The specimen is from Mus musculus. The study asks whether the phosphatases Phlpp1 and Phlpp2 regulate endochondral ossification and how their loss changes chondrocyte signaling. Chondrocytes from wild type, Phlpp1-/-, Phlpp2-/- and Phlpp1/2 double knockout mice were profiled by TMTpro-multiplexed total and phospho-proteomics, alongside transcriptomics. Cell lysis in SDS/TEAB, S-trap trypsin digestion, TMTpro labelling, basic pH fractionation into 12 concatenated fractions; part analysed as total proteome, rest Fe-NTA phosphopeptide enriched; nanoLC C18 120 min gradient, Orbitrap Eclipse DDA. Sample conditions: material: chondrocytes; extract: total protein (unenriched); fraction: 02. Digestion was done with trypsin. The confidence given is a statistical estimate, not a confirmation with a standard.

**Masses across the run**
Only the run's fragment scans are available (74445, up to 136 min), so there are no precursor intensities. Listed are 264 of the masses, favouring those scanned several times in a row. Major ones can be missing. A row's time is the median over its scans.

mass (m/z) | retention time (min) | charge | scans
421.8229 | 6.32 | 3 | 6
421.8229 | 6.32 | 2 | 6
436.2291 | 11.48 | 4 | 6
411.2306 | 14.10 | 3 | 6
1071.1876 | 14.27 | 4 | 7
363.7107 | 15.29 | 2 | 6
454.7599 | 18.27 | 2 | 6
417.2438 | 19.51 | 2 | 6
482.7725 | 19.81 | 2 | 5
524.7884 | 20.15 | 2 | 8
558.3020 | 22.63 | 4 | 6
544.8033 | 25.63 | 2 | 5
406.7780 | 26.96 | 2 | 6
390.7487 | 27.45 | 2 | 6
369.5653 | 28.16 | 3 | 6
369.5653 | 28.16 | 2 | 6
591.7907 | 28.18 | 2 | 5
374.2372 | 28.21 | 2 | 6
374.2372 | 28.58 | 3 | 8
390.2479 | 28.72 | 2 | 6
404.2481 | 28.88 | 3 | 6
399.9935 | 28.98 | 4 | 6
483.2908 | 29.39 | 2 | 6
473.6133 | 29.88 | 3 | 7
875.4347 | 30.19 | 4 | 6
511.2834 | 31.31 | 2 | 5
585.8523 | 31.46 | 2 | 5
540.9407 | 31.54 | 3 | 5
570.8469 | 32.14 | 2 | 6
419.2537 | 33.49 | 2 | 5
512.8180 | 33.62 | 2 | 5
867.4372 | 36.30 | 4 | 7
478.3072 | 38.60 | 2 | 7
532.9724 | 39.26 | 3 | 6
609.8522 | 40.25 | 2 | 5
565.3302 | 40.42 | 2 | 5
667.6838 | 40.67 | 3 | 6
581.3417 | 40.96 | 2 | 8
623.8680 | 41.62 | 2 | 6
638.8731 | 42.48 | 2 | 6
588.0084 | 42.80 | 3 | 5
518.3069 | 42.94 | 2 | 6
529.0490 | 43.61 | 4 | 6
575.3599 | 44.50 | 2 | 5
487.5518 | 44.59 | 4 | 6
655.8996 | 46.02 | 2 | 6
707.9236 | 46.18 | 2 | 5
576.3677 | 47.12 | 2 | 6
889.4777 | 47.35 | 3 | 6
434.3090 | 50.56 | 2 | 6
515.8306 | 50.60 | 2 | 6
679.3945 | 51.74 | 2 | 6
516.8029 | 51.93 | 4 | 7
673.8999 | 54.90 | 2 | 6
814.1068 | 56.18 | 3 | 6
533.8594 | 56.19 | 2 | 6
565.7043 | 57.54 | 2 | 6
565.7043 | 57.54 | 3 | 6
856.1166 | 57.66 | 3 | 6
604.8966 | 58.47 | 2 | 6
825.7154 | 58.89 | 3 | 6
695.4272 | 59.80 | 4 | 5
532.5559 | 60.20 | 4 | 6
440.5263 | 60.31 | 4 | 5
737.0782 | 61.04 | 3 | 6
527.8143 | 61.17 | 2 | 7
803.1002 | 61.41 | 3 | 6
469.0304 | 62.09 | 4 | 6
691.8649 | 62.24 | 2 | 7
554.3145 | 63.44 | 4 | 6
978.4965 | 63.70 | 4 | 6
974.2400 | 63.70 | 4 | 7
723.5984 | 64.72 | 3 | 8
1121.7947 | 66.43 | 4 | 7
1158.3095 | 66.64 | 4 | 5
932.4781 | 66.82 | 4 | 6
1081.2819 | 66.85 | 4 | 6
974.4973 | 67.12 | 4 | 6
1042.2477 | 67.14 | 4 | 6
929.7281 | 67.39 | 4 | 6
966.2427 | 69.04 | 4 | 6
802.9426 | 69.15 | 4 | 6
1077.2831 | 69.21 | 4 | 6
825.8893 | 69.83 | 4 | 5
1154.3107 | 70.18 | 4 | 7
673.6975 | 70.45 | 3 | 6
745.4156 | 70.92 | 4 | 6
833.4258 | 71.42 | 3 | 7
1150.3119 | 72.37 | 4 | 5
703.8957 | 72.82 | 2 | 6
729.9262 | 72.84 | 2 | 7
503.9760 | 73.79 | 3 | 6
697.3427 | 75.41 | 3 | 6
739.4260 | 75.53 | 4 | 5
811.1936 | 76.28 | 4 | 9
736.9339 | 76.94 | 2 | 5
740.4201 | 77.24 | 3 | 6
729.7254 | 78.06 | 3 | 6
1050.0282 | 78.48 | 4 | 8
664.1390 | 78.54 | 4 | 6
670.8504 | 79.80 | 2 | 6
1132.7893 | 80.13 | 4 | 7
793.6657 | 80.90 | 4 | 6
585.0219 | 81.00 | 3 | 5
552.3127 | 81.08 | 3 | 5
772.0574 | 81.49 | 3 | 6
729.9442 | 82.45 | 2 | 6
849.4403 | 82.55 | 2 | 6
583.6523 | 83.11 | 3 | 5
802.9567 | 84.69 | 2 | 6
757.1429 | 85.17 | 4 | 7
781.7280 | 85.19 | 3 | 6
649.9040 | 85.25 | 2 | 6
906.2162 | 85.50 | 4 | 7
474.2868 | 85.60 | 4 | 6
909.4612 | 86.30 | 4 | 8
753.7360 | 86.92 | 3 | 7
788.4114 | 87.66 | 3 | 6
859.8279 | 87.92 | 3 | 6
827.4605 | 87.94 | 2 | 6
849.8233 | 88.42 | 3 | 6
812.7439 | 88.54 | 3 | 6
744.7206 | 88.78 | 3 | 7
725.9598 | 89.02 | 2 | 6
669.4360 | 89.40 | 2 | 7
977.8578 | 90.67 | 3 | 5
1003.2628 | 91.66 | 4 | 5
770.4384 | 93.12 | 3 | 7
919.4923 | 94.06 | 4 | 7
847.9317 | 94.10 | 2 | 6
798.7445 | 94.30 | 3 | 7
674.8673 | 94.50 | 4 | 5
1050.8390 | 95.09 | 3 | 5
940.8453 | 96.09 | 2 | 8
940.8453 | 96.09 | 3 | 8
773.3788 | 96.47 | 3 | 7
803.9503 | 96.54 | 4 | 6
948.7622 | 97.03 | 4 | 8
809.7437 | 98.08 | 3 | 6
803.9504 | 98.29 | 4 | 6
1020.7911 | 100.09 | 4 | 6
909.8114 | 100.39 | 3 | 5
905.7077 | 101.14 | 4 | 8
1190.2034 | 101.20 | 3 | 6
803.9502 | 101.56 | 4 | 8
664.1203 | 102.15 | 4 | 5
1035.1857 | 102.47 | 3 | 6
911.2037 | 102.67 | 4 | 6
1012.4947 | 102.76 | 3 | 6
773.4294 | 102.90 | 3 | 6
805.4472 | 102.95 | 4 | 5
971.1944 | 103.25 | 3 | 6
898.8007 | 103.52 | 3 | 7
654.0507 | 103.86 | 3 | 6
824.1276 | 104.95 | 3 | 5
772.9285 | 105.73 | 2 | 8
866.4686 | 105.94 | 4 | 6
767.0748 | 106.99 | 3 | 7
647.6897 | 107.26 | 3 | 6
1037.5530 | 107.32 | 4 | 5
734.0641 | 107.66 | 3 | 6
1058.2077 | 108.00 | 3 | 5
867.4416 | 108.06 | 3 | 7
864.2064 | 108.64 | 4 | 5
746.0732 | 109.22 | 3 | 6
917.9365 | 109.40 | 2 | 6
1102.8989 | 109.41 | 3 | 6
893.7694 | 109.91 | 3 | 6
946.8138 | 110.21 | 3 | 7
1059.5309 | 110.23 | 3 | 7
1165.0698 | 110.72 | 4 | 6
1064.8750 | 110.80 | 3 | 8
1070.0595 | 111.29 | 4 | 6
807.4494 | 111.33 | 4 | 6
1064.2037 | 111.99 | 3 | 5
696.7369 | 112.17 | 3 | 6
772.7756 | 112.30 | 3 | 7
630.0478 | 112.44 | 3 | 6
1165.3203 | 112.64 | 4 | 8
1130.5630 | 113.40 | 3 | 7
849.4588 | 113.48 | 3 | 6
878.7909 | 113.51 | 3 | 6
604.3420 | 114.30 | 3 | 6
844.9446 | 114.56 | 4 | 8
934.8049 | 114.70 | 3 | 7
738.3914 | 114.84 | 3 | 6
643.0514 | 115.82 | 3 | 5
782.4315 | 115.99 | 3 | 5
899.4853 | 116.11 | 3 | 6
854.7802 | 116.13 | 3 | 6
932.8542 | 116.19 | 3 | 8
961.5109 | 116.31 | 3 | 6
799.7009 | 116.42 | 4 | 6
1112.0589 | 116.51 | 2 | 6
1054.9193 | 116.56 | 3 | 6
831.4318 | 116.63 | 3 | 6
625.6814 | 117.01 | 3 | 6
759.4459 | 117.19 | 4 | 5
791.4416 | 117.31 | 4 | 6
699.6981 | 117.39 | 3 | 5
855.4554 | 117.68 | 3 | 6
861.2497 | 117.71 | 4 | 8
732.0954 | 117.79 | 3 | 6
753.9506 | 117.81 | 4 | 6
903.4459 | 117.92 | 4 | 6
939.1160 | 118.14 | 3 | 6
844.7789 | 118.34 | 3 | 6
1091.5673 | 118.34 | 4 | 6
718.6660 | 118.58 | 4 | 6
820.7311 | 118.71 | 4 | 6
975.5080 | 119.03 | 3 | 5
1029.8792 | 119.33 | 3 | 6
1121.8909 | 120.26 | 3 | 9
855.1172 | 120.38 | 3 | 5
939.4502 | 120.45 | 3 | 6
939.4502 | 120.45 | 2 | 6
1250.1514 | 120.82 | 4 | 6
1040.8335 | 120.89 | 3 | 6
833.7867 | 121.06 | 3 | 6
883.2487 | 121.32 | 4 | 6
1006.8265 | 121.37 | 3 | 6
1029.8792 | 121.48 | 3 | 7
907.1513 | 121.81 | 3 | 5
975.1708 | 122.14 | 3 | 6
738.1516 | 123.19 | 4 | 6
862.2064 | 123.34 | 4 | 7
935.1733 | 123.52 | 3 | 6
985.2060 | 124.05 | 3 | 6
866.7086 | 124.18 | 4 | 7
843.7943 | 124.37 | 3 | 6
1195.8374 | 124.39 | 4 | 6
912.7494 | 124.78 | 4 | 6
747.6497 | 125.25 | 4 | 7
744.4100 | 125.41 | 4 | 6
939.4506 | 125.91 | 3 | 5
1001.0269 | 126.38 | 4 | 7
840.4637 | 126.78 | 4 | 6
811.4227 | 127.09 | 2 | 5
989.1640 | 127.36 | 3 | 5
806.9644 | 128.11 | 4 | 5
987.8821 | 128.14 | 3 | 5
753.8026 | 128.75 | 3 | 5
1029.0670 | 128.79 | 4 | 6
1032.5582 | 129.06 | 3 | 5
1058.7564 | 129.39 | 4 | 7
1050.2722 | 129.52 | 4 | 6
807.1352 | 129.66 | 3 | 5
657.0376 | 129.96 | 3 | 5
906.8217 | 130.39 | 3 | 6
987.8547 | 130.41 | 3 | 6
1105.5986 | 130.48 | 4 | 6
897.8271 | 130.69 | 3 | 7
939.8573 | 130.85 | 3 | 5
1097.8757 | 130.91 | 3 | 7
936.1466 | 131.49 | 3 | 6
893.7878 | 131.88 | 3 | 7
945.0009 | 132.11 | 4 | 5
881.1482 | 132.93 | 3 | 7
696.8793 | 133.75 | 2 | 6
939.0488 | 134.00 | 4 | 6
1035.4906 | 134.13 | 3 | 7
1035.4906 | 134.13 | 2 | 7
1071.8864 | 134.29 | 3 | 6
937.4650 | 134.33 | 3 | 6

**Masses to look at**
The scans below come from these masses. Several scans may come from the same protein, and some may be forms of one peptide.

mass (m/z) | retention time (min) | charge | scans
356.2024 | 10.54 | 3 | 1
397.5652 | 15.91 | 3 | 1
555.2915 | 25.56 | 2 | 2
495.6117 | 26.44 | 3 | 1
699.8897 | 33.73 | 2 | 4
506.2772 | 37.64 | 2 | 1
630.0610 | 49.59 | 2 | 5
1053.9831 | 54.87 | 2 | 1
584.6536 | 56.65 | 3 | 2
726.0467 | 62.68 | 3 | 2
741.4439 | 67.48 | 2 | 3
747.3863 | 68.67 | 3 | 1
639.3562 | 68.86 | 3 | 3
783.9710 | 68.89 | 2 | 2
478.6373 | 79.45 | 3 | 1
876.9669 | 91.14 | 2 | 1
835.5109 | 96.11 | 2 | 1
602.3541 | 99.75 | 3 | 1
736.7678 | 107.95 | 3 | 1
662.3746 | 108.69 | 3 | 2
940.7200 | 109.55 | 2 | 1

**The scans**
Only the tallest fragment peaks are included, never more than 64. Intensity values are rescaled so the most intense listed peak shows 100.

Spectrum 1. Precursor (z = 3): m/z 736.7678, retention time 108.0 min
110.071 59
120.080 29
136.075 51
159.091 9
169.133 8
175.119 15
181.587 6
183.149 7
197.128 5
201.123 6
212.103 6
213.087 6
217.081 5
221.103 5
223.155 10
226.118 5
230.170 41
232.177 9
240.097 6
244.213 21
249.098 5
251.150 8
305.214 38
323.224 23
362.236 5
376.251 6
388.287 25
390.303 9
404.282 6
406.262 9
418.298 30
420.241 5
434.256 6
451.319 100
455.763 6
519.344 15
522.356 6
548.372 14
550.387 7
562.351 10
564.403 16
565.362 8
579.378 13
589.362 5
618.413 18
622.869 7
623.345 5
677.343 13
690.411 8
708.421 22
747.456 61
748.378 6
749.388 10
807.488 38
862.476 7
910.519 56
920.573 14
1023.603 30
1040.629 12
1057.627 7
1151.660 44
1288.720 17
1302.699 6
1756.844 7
ID: [TMTpro]-ITVEYLQHIVEQK[TMTpro] (confidence 99%)
Protein: E3 ubiquitin-protein ligase RNF213 (Rnf213, E9Q555)
Labelled peaks: 110.071 is Imm-H, 136.075 is Imm-Y, 201.123 is int TV, 223.155 is int HI-CO, 251.150 is int HI, 305.214 is intact tag, 390.303 is a1, 418.298 is b1, 451.319 is y1, 519.344 is b2, 562.351 is y2-NH3, 579.378 is y2, 618.413 is b3, 690.411 is y3-H2O, 708.421 is y3, 747.456 is b4, 807.488 is y4, 910.519 is b5, 920.573 is y5, 1023.603 is b6, 1057.627 is y6, 1151.660 is b7, 1288.720 is b8

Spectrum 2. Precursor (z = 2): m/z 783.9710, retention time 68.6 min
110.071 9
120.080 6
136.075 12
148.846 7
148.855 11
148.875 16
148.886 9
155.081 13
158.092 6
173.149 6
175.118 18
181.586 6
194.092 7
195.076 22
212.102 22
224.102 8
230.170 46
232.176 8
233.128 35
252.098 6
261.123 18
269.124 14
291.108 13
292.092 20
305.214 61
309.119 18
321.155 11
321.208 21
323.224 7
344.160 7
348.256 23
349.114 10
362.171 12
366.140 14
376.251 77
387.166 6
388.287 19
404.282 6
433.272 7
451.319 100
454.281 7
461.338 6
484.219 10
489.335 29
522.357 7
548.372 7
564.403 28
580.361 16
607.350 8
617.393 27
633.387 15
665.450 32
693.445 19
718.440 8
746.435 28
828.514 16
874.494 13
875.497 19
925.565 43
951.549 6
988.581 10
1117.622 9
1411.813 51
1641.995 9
ID: [TMTpro]-ALQEQLEK[TMTpro] (confidence 99%)
Protein: Pinin (Pnn, O35691)
Labelled peaks: 305.214 is intact tag, 348.256 is a1, 376.251 is b1, 451.319 is y1, 461.338 is a2, 489.335 is b2, 580.361 is y2, 617.393 is b3, 693.445 is y3, 718.440 is a4, 746.435 is b4, 874.494 is b5

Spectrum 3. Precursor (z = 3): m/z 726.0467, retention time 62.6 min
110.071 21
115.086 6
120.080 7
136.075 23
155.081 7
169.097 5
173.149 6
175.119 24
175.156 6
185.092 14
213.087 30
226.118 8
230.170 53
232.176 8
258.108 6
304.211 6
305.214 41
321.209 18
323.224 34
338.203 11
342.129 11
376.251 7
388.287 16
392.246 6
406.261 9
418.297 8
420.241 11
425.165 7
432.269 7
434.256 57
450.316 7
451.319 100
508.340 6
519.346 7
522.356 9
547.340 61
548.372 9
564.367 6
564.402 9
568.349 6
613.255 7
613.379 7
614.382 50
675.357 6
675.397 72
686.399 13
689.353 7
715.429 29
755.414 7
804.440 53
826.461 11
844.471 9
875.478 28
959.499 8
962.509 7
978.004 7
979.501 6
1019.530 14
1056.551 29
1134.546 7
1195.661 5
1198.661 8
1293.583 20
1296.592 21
ID: [TMTpro]-ELQEASGTPDETYK[TMTpro] (confidence 99%)
Protein: E3 ubiquitin-protein ligase RNF213 (Rnf213, E9Q555)
Labelled peaks: 136.075 is Imm-Y, 185.092 is int PD-CO, 213.087 is int PD, 258.108 is int QE, 305.214 is intact tag, 342.129 is int PDE, 406.261 is a1, 434.256 is b1, 451.319 is y1, 519.346 is a2, 547.340 is b2, 614.382 is y2, 675.397 is b3, 715.429 is y3, 804.440 is b4, 826.461 is y4-H2O, 844.471 is y4, 875.478 is b5, 959.499 is y5, 962.509 is b6, 1019.530 is b7, 1056.551 is y6

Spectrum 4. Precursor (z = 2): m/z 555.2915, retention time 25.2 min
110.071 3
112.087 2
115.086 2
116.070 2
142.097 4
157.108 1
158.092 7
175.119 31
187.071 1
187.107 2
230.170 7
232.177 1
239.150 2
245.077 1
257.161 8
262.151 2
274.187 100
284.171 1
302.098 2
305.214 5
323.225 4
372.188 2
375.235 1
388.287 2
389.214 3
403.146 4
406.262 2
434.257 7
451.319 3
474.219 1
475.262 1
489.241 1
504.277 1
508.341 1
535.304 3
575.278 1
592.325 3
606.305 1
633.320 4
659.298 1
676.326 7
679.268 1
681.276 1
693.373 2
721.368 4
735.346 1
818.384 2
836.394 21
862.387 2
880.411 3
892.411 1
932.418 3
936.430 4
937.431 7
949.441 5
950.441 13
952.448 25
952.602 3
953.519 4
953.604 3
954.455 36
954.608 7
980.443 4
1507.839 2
ID: [TMTpro]-ETGEDVR (confidence 99%)
Protein: E3 ubiquitin-protein ligase RNF213 (Rnf213, E9Q555)
Labelled peaks: 112.087 is Imm-R-NH3, 157.108 is y1-H2O, 158.092 is y1-NH3, 175.119 is y1, 187.071 is int GE, 245.077 is int ED, 257.161 is y2-NH3, 274.187 is y2, 302.098 is int GED, 305.214 is intact tag, 372.188 is y3-NH3, 389.214 is y3, 403.146 is int TGED, 406.262 is a1, 434.257 is b1, 535.304 is b2, 575.278 is y5, 592.325 is b3, 659.298 is y6-NH3, 676.326 is y6, 693.373 is a4, 721.368 is b4, 818.384 is b5-H2O, 836.394 is b5

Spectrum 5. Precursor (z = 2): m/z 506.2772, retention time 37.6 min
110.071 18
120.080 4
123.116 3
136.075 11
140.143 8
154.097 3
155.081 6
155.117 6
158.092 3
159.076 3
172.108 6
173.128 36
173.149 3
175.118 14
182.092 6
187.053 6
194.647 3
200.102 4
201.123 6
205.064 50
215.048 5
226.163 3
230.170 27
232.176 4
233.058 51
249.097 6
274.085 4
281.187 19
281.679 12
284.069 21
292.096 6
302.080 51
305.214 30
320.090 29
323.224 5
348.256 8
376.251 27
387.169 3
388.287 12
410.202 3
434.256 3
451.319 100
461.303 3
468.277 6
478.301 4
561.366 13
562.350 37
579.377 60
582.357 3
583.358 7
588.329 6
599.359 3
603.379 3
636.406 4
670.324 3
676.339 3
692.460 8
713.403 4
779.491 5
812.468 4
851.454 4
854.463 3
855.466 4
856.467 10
ID: unassigned

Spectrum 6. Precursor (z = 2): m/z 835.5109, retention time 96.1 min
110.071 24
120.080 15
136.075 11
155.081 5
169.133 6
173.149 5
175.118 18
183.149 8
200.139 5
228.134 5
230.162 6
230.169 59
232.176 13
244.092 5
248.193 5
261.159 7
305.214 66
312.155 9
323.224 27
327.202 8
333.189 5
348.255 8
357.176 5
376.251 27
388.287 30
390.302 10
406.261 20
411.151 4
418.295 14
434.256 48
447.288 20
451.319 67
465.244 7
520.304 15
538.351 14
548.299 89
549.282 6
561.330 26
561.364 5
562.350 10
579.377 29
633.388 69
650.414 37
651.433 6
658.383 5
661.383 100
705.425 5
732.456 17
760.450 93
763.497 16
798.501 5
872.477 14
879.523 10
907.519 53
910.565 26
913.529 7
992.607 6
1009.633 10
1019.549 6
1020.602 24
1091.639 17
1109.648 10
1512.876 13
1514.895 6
ID: [TMTpro]-ENLVFLAQK[TMTpro] (confidence 99%)
Protein: Signal transducer and activator of transcription 5A (Stat5a, P42230) (or a close relative)
Labelled peaks: 120.080 is Imm-F, 200.139 is int NL-CO, 228.134 is int NL, 261.159 is int FL, 305.214 is intact tag, 327.202 is int NLV, 406.261 is a1, 434.256 is b1, 451.319 is y1, 520.304 is a2, 548.299 is b2, 561.364 is y2-H2O, 562.350 is y2-NH3, 579.377 is y2, 633.388 is a3, 650.414 is y3, 661.383 is b3, 732.456 is a4, 760.450 is b4, 763.497 is y4, 879.523 is a5, 907.519 is b5, 910.565 is y5, 992.607 is y6-NH3, 1009.633 is y6, 1020.602 is b6, 1091.639 is b7

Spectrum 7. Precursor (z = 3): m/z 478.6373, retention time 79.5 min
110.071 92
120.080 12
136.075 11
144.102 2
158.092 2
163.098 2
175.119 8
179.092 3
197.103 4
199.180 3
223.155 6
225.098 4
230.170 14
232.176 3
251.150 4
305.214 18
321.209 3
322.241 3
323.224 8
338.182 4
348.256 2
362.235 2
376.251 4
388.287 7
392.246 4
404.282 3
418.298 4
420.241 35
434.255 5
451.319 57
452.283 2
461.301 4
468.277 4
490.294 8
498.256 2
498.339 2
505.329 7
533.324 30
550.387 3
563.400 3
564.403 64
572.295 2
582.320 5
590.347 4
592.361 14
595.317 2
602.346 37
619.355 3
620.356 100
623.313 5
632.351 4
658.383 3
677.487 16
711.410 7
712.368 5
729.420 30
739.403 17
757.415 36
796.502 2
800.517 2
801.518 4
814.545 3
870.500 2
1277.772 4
ID: [TMTpro]-DLSHILK[TMTpro] (confidence 99%)
Protein: Syntaxin-binding protein 2 (Stxbp2, Q64324)
Labelled peaks: 110.071 is Imm-H, 197.103 is int SH-CO, 223.155 is int HI-CO, 225.098 is int SH, 251.150 is int HI, 305.214 is intact tag, 338.182 is int LSH, 392.246 is a1, 420.241 is b1, 451.319 is y1, 505.329 is a2, 533.324 is b2, 564.403 is y2, 592.361 is a3, 602.346 is b3-H2O, 620.356 is b3, 677.487 is y3, 729.420 is a4, 739.403 is b4-H2O, 757.415 is b4, 814.545 is y4, 870.500 is b5

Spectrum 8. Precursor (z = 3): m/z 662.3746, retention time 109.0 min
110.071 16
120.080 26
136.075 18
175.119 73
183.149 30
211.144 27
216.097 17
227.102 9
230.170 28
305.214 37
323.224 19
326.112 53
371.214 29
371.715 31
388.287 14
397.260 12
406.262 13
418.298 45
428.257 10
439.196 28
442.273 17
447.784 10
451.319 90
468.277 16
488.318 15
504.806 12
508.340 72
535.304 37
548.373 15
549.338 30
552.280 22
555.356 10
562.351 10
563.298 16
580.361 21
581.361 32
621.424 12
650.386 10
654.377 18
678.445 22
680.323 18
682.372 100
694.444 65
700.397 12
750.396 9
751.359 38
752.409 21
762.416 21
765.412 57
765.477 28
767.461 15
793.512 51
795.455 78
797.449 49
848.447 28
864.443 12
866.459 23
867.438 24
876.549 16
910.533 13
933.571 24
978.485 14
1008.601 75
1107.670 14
ID: [TMTpro]-TEFIPLLDGDEK[TMTpro] (confidence 99%)
Protein: Microtubule-associated protein 4 (Map4, P27546)
Labelled peaks: 120.080 is Imm-F, 305.214 is intact tag, 406.262 is b1, 451.319 is y1, 535.304 is b2, 562.351 is y2-H2O, 580.361 is y2, 654.377 is a3, 682.372 is b3, 752.409 is y4, 767.461 is a4, 795.455 is b4, 867.438 is y5
Looks chimeric with: [TMTpro]-DMEALNVLPPDVLTR (3+, m/z 663.03): 175.119 is y1, 488.318 is y4, 680.323 is b3, 700.397 is y6, 751.359 is b4, 797.449 is y7, 864.443 is b5, 910.533 is y8, 978.485 is b6

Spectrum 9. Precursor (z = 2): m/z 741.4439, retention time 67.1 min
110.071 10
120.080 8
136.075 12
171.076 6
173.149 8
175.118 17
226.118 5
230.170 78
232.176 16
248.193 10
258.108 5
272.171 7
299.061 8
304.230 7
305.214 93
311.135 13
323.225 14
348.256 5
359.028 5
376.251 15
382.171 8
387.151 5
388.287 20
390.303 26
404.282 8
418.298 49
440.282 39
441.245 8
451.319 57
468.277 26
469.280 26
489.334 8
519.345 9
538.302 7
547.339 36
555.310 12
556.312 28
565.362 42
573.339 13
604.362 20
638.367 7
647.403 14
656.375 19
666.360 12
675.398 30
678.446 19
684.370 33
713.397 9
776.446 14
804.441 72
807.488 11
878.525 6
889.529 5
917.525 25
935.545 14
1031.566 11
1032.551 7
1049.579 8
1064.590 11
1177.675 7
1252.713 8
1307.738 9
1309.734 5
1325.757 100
ID: [TMTpro]-LEGAEINK[TMTpro] (confidence 99%)
Protein: Kinesin-like protein KIF2A (Kif2a, P28740) (or a close relative)
Labelled peaks: 258.108 is int EGA, 305.214 is intact tag, 387.151 is int EGAE, 390.303 is a1, 418.298 is b1, 451.319 is y1, 468.277 is y6(2+), 519.345 is a2, 547.339 is b2, 565.362 is y2, 604.362 is b3, 647.403 is a4, 675.398 is b4, 678.446 is y3, 776.446 is a5, 804.441 is b5, 807.488 is y4, 878.525 is y5, 889.529 is a6, 917.525 is b6, 935.545 is y6, 1031.566 is b7, 1064.590 is y7

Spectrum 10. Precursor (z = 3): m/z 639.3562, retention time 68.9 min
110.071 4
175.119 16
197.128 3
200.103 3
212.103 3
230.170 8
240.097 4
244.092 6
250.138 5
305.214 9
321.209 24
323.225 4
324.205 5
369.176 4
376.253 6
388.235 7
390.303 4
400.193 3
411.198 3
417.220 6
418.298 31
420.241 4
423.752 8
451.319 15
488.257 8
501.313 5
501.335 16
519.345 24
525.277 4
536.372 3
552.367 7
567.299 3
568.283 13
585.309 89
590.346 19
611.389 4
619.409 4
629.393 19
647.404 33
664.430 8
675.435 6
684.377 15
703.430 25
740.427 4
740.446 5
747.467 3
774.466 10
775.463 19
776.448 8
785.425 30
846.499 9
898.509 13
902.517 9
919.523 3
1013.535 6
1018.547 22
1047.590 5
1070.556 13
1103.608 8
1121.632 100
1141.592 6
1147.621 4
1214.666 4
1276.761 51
ID: [TMTpro]-LTQQAGDLTVPAGGQR (confidence 99%)
Protein: Arfaptin-1 (Arfip1, G5E8V9)
Labelled peaks: 175.119 is y1, 197.128 is int VP, 200.103 is int QA, 244.092 is int AGD, 305.214 is intact tag, 390.303 is a1, 400.193 is y4-NH3, 411.198 is int PAGGQ, 417.220 is y4, 418.298 is b1, 488.257 is y5, 501.335 is b2-H2O, 519.345 is b2, 568.283 is y6-NH3, 585.309 is y6, 619.409 is a3, 629.393 is b3-H2O, 647.404 is b3, 684.377 is y7, 747.467 is a4, 775.463 is b4, 785.425 is y8, 846.499 is b5, 898.509 is y9, 1013.535 is y10, 1018.547 is b7, 1070.556 is y11, 1141.592 is y12, 1214.666 is b9-H2O

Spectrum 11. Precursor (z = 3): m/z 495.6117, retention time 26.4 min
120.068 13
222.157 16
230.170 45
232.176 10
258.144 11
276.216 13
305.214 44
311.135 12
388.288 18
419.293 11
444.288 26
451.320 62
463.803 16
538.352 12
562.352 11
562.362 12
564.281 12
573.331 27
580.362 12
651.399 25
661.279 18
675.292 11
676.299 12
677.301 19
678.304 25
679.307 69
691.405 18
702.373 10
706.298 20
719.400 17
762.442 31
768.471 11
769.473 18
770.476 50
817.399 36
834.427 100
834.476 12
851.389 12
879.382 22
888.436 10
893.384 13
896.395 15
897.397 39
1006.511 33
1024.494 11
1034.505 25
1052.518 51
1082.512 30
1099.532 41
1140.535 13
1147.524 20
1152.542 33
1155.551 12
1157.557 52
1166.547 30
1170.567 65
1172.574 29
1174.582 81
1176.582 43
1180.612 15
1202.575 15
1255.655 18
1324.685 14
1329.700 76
ID: [TMTpro]-REEDAEK[TMTpro] (confidence 99%)
Protein: Splicing factor U2AF 35 kDa subunit (U2af1, Q9D883)
Labelled peaks: 305.214 is intact tag, 451.320 is y1, 562.352 is y2-H2O, 562.362 is a2, 573.331 is b2-NH3, 580.362 is y2, 651.399 is y3, 691.405 is a3, 702.373 is b3-NH3, 719.400 is b3, 817.399 is b4-NH3, 834.427 is b4, 888.436 is b5-NH3, 1006.511 is a6, 1034.505 is b6

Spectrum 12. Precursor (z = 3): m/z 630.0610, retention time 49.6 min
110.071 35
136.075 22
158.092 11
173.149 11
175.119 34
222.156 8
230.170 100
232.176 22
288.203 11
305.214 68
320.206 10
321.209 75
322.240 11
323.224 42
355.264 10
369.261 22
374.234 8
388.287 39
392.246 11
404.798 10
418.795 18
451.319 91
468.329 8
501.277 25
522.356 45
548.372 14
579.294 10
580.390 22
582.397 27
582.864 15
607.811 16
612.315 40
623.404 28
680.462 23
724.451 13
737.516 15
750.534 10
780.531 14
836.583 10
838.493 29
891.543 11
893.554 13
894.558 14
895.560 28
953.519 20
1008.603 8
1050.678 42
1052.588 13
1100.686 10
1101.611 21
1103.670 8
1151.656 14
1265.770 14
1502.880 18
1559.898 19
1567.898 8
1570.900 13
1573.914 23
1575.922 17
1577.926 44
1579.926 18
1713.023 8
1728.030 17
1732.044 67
ID: [TMTpro]-K[TMTpro]VVDNTTAK[TMTpro] (confidence 99%)
Protein: Ras-related protein Rab-1B (Rab1b, Q9D1G1)
Labelled peaks: 305.214 is intact tag, 369.261 is b1(2+), 418.795 is b2(2+), 451.319 is y1, 468.329 is b3(2+), 522.356 is y2, 582.864 is b5(2+), 623.404 is y3, 724.451 is y4, 737.516 is b1, 836.583 is b2, 838.493 is y5, 953.519 is y6, 1050.678 is b4, 1052.588 is y7, 1151.656 is y8, 1265.770 is b6

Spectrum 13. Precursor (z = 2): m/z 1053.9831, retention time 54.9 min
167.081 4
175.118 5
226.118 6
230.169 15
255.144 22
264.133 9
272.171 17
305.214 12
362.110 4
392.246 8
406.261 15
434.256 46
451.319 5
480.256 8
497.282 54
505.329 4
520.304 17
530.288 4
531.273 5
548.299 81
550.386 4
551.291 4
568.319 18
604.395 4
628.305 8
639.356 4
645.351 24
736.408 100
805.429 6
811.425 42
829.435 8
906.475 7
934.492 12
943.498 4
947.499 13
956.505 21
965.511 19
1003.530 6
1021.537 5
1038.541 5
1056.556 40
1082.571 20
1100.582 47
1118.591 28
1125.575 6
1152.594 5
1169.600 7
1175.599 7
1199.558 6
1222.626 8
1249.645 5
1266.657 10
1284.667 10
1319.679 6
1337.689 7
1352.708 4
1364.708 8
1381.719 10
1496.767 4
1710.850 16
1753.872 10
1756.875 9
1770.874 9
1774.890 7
ID: none found

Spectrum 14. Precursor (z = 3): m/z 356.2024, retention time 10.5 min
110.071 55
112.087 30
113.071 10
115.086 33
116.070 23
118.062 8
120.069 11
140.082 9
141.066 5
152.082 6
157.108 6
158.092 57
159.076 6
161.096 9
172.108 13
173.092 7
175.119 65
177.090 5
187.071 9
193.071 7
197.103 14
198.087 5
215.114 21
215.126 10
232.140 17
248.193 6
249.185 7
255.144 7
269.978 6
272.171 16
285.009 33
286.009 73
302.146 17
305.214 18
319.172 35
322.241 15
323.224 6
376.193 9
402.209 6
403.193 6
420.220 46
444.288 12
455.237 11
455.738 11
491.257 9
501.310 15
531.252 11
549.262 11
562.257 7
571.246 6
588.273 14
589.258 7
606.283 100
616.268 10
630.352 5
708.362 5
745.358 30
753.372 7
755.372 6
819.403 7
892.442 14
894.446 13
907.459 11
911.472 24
ID: [TMTpro]-RGETSGR (confidence 99%)
Protein: Adenylate kinase isoenzyme 1 (Ak1, Q9R0Y5)
Labelled peaks: 112.087 is Imm-R-NH3, 157.108 is y1-H2O, 158.092 is y1-NH3, 175.119 is y1, 215.114 is y2-NH3, 232.140 is y2, 302.146 is y3-NH3, 305.214 is intact tag, 319.172 is y3, 402.209 is y4-H2O, 403.193 is y4-NH3, 420.220 is y4, 501.310 is b2-NH3, 531.252 is y5-H2O, 549.262 is y5, 588.273 is y6-H2O, 589.258 is y6-NH3, 606.283 is y6, 630.352 is b3-NH3

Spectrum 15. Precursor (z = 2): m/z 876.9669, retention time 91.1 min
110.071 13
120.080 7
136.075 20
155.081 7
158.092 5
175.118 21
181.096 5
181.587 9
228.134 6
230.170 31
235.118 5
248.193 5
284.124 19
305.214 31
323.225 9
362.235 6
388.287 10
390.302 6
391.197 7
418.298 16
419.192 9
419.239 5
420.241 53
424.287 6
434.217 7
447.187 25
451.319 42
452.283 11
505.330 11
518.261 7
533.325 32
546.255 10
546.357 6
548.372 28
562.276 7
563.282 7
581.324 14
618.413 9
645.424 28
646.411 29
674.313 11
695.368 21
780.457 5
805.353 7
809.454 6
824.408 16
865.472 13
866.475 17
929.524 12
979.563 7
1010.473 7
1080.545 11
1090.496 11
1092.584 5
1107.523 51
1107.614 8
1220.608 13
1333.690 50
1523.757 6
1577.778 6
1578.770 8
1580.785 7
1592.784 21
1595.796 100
ID: [TMTpro]-DLLPGEYVQMAGR (confidence 99%)
Protein: Superkiller complex protein 2 (Skic2, Q6NZR5)
Labelled peaks: 136.075 is Imm-Y, 158.092 is y1-NH3, 175.118 is y1, 284.124 is int PGE, 305.214 is intact tag, 391.197 is int YVQ, 420.241 is b1, 434.217 is y4, 447.187 is int PGEY, 505.330 is a2, 533.325 is b2, 546.255 is int PGEYV, 562.276 is y5, 618.413 is a3, 646.411 is b3, 674.313 is int PGEYVQ, 824.408 is y7, 929.524 is b6, 1010.473 is y9, 1090.496 is y10-NH3, 1092.584 is b7, 1107.523 is y10, 1220.608 is y11, 1333.690 is y12

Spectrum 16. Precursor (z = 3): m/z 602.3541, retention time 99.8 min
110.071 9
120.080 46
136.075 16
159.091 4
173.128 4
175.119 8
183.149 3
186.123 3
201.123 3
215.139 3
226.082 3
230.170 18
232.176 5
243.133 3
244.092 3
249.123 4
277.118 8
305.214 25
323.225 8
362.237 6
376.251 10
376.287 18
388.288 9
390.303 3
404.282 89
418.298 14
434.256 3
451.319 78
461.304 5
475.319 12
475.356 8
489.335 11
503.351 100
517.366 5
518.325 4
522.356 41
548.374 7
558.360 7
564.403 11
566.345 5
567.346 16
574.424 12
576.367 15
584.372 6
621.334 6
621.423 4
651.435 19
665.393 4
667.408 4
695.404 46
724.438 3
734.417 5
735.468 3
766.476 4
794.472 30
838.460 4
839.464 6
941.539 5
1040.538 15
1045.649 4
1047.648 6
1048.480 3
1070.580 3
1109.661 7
ID: [TMTpro]-VYQVFENVAK[TMTpro] (confidence 99%)
Protein: 2-methoxy-6-polyprenyl-1,4-benzoquinol methylase, mitochondrial (Coq5, Q9CXI0)
Labelled peaks: 120.080 is Imm-F, 136.075 is Imm-Y, 226.082 is int EN-H2O, 244.092 is int EN, 249.123 is int FE-CO, 277.118 is int FE, 305.214 is intact tag, 376.287 is a1, 404.282 is b1, 451.319 is y1, 522.356 is y2, 567.346 is b2, 621.423 is y3, 667.408 is a3, 695.404 is b3, 735.468 is y4, 766.476 is a4, 794.472 is b4, 941.539 is b5, 1070.580 is b6

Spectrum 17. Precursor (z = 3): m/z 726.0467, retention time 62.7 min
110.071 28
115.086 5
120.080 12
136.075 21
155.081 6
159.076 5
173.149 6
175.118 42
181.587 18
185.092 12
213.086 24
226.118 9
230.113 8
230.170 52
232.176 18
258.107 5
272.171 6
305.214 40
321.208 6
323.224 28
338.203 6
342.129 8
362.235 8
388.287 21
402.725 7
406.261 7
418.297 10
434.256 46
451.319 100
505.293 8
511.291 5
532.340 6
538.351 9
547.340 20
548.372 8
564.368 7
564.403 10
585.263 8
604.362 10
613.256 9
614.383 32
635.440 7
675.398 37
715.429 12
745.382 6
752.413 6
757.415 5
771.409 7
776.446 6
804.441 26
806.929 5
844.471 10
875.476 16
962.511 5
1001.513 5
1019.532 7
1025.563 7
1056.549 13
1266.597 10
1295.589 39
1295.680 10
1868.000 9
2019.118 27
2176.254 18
The same precursor as scan 3 and at about the same time. Recurring here: scan 3's b5, b6, b7, y1, y2, y3, y4 and y6.
ID: [TMTpro]-ELQEASGTPDETYK[TMTpro] (confidence 99%)
Protein: E3 ubiquitin-protein ligase RNF213 (Rnf213, E9Q555)
Labelled peaks: 136.075 is Imm-Y, 305.214 is intact tag, 342.129 is int PDE, 406.261 is a1, 434.256 is b1, 451.319 is y1, 547.340 is b2, 614.383 is y2, 675.398 is b3, 715.429 is y3, 776.446 is a4, 804.441 is b4, 844.471 is y4, 875.476 is b5, 962.511 is b6, 1001.513 is b7-H2O, 1019.532 is b7, 1056.549 is y6

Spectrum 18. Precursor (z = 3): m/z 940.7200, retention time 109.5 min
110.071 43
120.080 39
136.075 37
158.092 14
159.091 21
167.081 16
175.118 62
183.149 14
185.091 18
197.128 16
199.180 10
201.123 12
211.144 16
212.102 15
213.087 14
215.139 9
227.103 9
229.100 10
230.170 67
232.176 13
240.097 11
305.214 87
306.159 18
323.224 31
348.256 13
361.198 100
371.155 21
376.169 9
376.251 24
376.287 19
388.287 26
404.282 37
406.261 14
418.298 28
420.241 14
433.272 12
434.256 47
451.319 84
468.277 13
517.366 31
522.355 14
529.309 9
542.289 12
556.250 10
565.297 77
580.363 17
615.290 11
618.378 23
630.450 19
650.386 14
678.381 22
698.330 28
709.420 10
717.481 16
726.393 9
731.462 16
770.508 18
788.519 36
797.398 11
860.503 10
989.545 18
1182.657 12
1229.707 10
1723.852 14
ID: no confident match

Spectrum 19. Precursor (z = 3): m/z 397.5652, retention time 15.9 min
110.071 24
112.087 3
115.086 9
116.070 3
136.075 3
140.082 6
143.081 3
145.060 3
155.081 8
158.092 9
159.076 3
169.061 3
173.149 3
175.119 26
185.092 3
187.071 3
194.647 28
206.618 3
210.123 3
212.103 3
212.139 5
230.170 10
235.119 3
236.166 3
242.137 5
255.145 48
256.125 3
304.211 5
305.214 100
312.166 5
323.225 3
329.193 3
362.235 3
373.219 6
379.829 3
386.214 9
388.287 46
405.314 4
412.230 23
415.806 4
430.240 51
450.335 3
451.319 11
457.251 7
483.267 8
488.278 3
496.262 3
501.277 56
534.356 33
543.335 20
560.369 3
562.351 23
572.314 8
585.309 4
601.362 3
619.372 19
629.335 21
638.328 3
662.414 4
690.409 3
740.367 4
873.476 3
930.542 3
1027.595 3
ID: K[TMTpro]EGAAGTPR (confidence 95%)
Protein: Adaptin ear-binding coat-associated protein 2 (Necap2, Q9D1J1)
Labelled peaks: 112.087 is Imm-R-NH3, 115.086 is int AA-CO, 143.081 is int AA, 158.092 is y1-NH3, 159.076 is int GT, 169.061 is int EG-H2O, 175.119 is y1, 187.071 is int EG, 206.618 is y4-H2O(2+), 242.137 is y5-H2O(2+), 255.145 is y2-NH3, 305.214 is intact tag, 373.219 is y3, 405.314 is a1, 412.230 is y4-H2O, 430.240 is y4, 483.267 is y5-H2O, 501.277 is y5, 534.356 is a2, 562.351 is b2, 572.314 is y6, 601.362 is b3-H2O, 619.372 is b3, 629.335 is y7, 662.414 is a4, 690.409 is b4, 740.367 is y8-H2O

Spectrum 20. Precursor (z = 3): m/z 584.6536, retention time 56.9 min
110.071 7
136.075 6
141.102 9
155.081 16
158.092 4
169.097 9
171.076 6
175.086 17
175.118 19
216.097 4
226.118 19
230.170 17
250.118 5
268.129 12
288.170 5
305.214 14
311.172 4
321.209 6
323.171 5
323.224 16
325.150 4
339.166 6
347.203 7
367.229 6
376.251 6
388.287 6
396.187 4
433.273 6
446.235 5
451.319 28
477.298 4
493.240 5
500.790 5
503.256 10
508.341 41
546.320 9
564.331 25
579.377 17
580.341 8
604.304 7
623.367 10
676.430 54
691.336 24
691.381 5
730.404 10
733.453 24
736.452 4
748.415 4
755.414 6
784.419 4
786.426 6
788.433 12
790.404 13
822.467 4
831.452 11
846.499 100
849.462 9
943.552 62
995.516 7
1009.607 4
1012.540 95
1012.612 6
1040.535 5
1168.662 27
ID: [TMTpro]-ATSPSTLVSTGPSSR (confidence 99%)
Protein: Microtubule-associated protein 4 (Map4, P27546)
Labelled peaks: 158.092 is y1-NH3, 175.118 is y1, 305.214 is intact tag, 376.251 is b1, 446.235 is y4, 477.298 is b2, 503.256 is y5, 546.320 is b3-H2O, 564.331 is b3, 604.304 is y6, 691.336 is y7, 730.404 is b5-H2O, 748.415 is b5, 790.404 is y8, 831.452 is b6-H2O, 849.462 is b6

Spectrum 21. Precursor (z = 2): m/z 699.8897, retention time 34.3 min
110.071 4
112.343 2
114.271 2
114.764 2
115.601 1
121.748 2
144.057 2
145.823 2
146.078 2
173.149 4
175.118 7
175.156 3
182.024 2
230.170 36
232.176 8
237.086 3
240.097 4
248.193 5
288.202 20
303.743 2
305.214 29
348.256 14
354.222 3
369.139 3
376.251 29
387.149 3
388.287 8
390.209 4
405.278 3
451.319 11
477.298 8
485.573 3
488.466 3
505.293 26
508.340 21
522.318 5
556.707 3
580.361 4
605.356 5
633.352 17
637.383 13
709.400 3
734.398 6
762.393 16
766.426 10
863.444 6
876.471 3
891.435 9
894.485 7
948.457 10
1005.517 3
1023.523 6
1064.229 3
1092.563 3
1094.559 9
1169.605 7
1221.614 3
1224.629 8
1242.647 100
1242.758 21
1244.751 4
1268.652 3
ID: [TMTpro]-AEQEEGK[TMTpro] (confidence 99%)
Protein: Pinin (Pnn, O35691)
Labelled peaks: 305.214 is intact tag, 348.256 is a1, 369.139 is int EQE-H2O, 376.251 is b1, 387.149 is int EQE, 451.319 is y1, 477.298 is a2, 505.293 is b2, 508.340 is y2, 605.356 is a3, 633.352 is b3, 637.383 is y3, 734.398 is a4, 762.393 is b4, 766.426 is y4, 863.444 is a5, 876.471 is y5-H2O, 891.435 is b5, 894.485 is y5, 948.457 is b6, 1005.517 is y6-H2O, 1023.523 is y6

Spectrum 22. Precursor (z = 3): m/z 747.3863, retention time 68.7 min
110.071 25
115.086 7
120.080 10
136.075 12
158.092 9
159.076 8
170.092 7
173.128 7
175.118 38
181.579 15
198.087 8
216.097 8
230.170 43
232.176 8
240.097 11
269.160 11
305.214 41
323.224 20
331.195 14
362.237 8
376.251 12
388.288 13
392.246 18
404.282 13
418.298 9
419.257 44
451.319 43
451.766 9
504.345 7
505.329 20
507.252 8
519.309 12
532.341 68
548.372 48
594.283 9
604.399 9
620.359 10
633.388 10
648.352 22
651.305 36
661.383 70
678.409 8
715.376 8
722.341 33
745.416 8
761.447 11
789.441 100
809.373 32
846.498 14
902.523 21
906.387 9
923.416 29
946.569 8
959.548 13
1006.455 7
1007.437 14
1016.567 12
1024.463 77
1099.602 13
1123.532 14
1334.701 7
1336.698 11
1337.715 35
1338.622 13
ID: [TMTpro]-NLEQLGGTVTNSAGSGTSSR (confidence 99%)
Protein: Syntaxin-binding protein 2 (Stxbp2, Q64324)
Labelled peaks: 158.092 is y1-NH3, 159.076 is int GT, 175.118 is y1, 198.087 is int TN-H2O, 216.097 is int TN, 305.214 is intact tag, 419.257 is b1, 504.345 is a2, 507.252 is y5, 532.341 is b2, 594.283 is y6, 633.388 is a3, 651.305 is y7, 661.383 is b3, 722.341 is y8, 761.447 is a4, 789.441 is b4, 809.373 is y9, 902.523 is b5, 906.387 is y10-NH3, 923.416 is y10, 959.548 is b6, 1006.455 is y11-H2O, 1007.437 is y11-NH3, 1016.567 is b7, 1024.463 is y11, 1099.602 is b8-H2O, 1123.532 is y12, 1338.622 is y15

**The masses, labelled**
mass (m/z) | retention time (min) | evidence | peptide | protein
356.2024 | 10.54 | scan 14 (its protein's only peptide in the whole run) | [TMTpro]-RGETSGR | Ak1 (rests on one peptide)
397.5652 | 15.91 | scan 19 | K[TMTpro]EGAAGTPR | Necap2
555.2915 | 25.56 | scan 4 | [TMTpro]-ETGEDVR | Rnf213
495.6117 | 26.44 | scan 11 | [TMTpro]-REEDAEK[TMTpro] | U2af1
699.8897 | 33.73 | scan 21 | [TMTpro]-AEQEEGK[TMTpro] | Pnn
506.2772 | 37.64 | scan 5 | no label | -
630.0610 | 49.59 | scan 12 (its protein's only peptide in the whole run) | [TMTpro]-K[TMTpro]VVDNTTAK[TMTpro] | Rab1b (rests on one peptide)
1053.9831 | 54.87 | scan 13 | no label | -
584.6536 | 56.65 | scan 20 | [TMTpro]-ATSPSTLVSTGPSSR | Map4
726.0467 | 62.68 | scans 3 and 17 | [TMTpro]-ELQEASGTPDETYK[TMTpro] | Rnf213
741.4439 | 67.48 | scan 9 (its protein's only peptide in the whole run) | [TMTpro]-LEGAEINK[TMTpro] | Kif2a (or a close relative) (rests on one peptide)
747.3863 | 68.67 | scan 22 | [TMTpro]-NLEQLGGTVTNSAGSGTSSR | Stxbp2
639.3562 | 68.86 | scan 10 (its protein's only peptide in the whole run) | [TMTpro]-LTQQAGDLTVPAGGQR | Arfip1 (rests on one peptide)
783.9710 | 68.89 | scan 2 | [TMTpro]-ALQEQLEK[TMTpro] | Pnn
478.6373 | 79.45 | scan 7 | [TMTpro]-DLSHILK[TMTpro] | Stxbp2
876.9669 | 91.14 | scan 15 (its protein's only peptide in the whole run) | [TMTpro]-DLLPGEYVQMAGR | Skic2 (rests on one peptide)
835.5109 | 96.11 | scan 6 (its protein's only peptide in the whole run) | [TMTpro]-ENLVFLAQK[TMTpro] | Stat5a (or a close relative) (rests on one peptide)
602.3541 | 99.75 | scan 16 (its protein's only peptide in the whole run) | [TMTpro]-VYQVFENVAK[TMTpro] | Coq5 (rests on one peptide)
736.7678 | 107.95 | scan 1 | [TMTpro]-ITVEYLQHIVEQK[TMTpro] | Rnf213
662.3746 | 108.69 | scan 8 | [TMTpro]-TEFIPLLDGDEK[TMTpro] | Map4
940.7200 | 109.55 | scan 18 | no label | -

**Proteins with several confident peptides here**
- Scans 1, 3, 4 and 17: 3 peptides of E3 ubiquitin-protein ligase RNF213 (Rnf213, E9Q555). These scans cover residues 260-266, 3743-3756 and 4690-4702 of its 5148 residues.
- Scans 2 and 21: 2 peptides of Pinin (Pnn, O35691). These scans cover residues 7-14 and 304-310 of its 725 residues.
- Scans 7 and 22: 2 peptides of Syntaxin-binding protein 2 (Stxbp2, Q64324). These scans cover residues 325-331 and 440-459 of its 593 residues.
- Scans 8 and 20: 2 peptides of Microtubule-associated protein 4 (Map4, P27546). These scans cover residues 45-56 and 783-797 of its 1125 residues.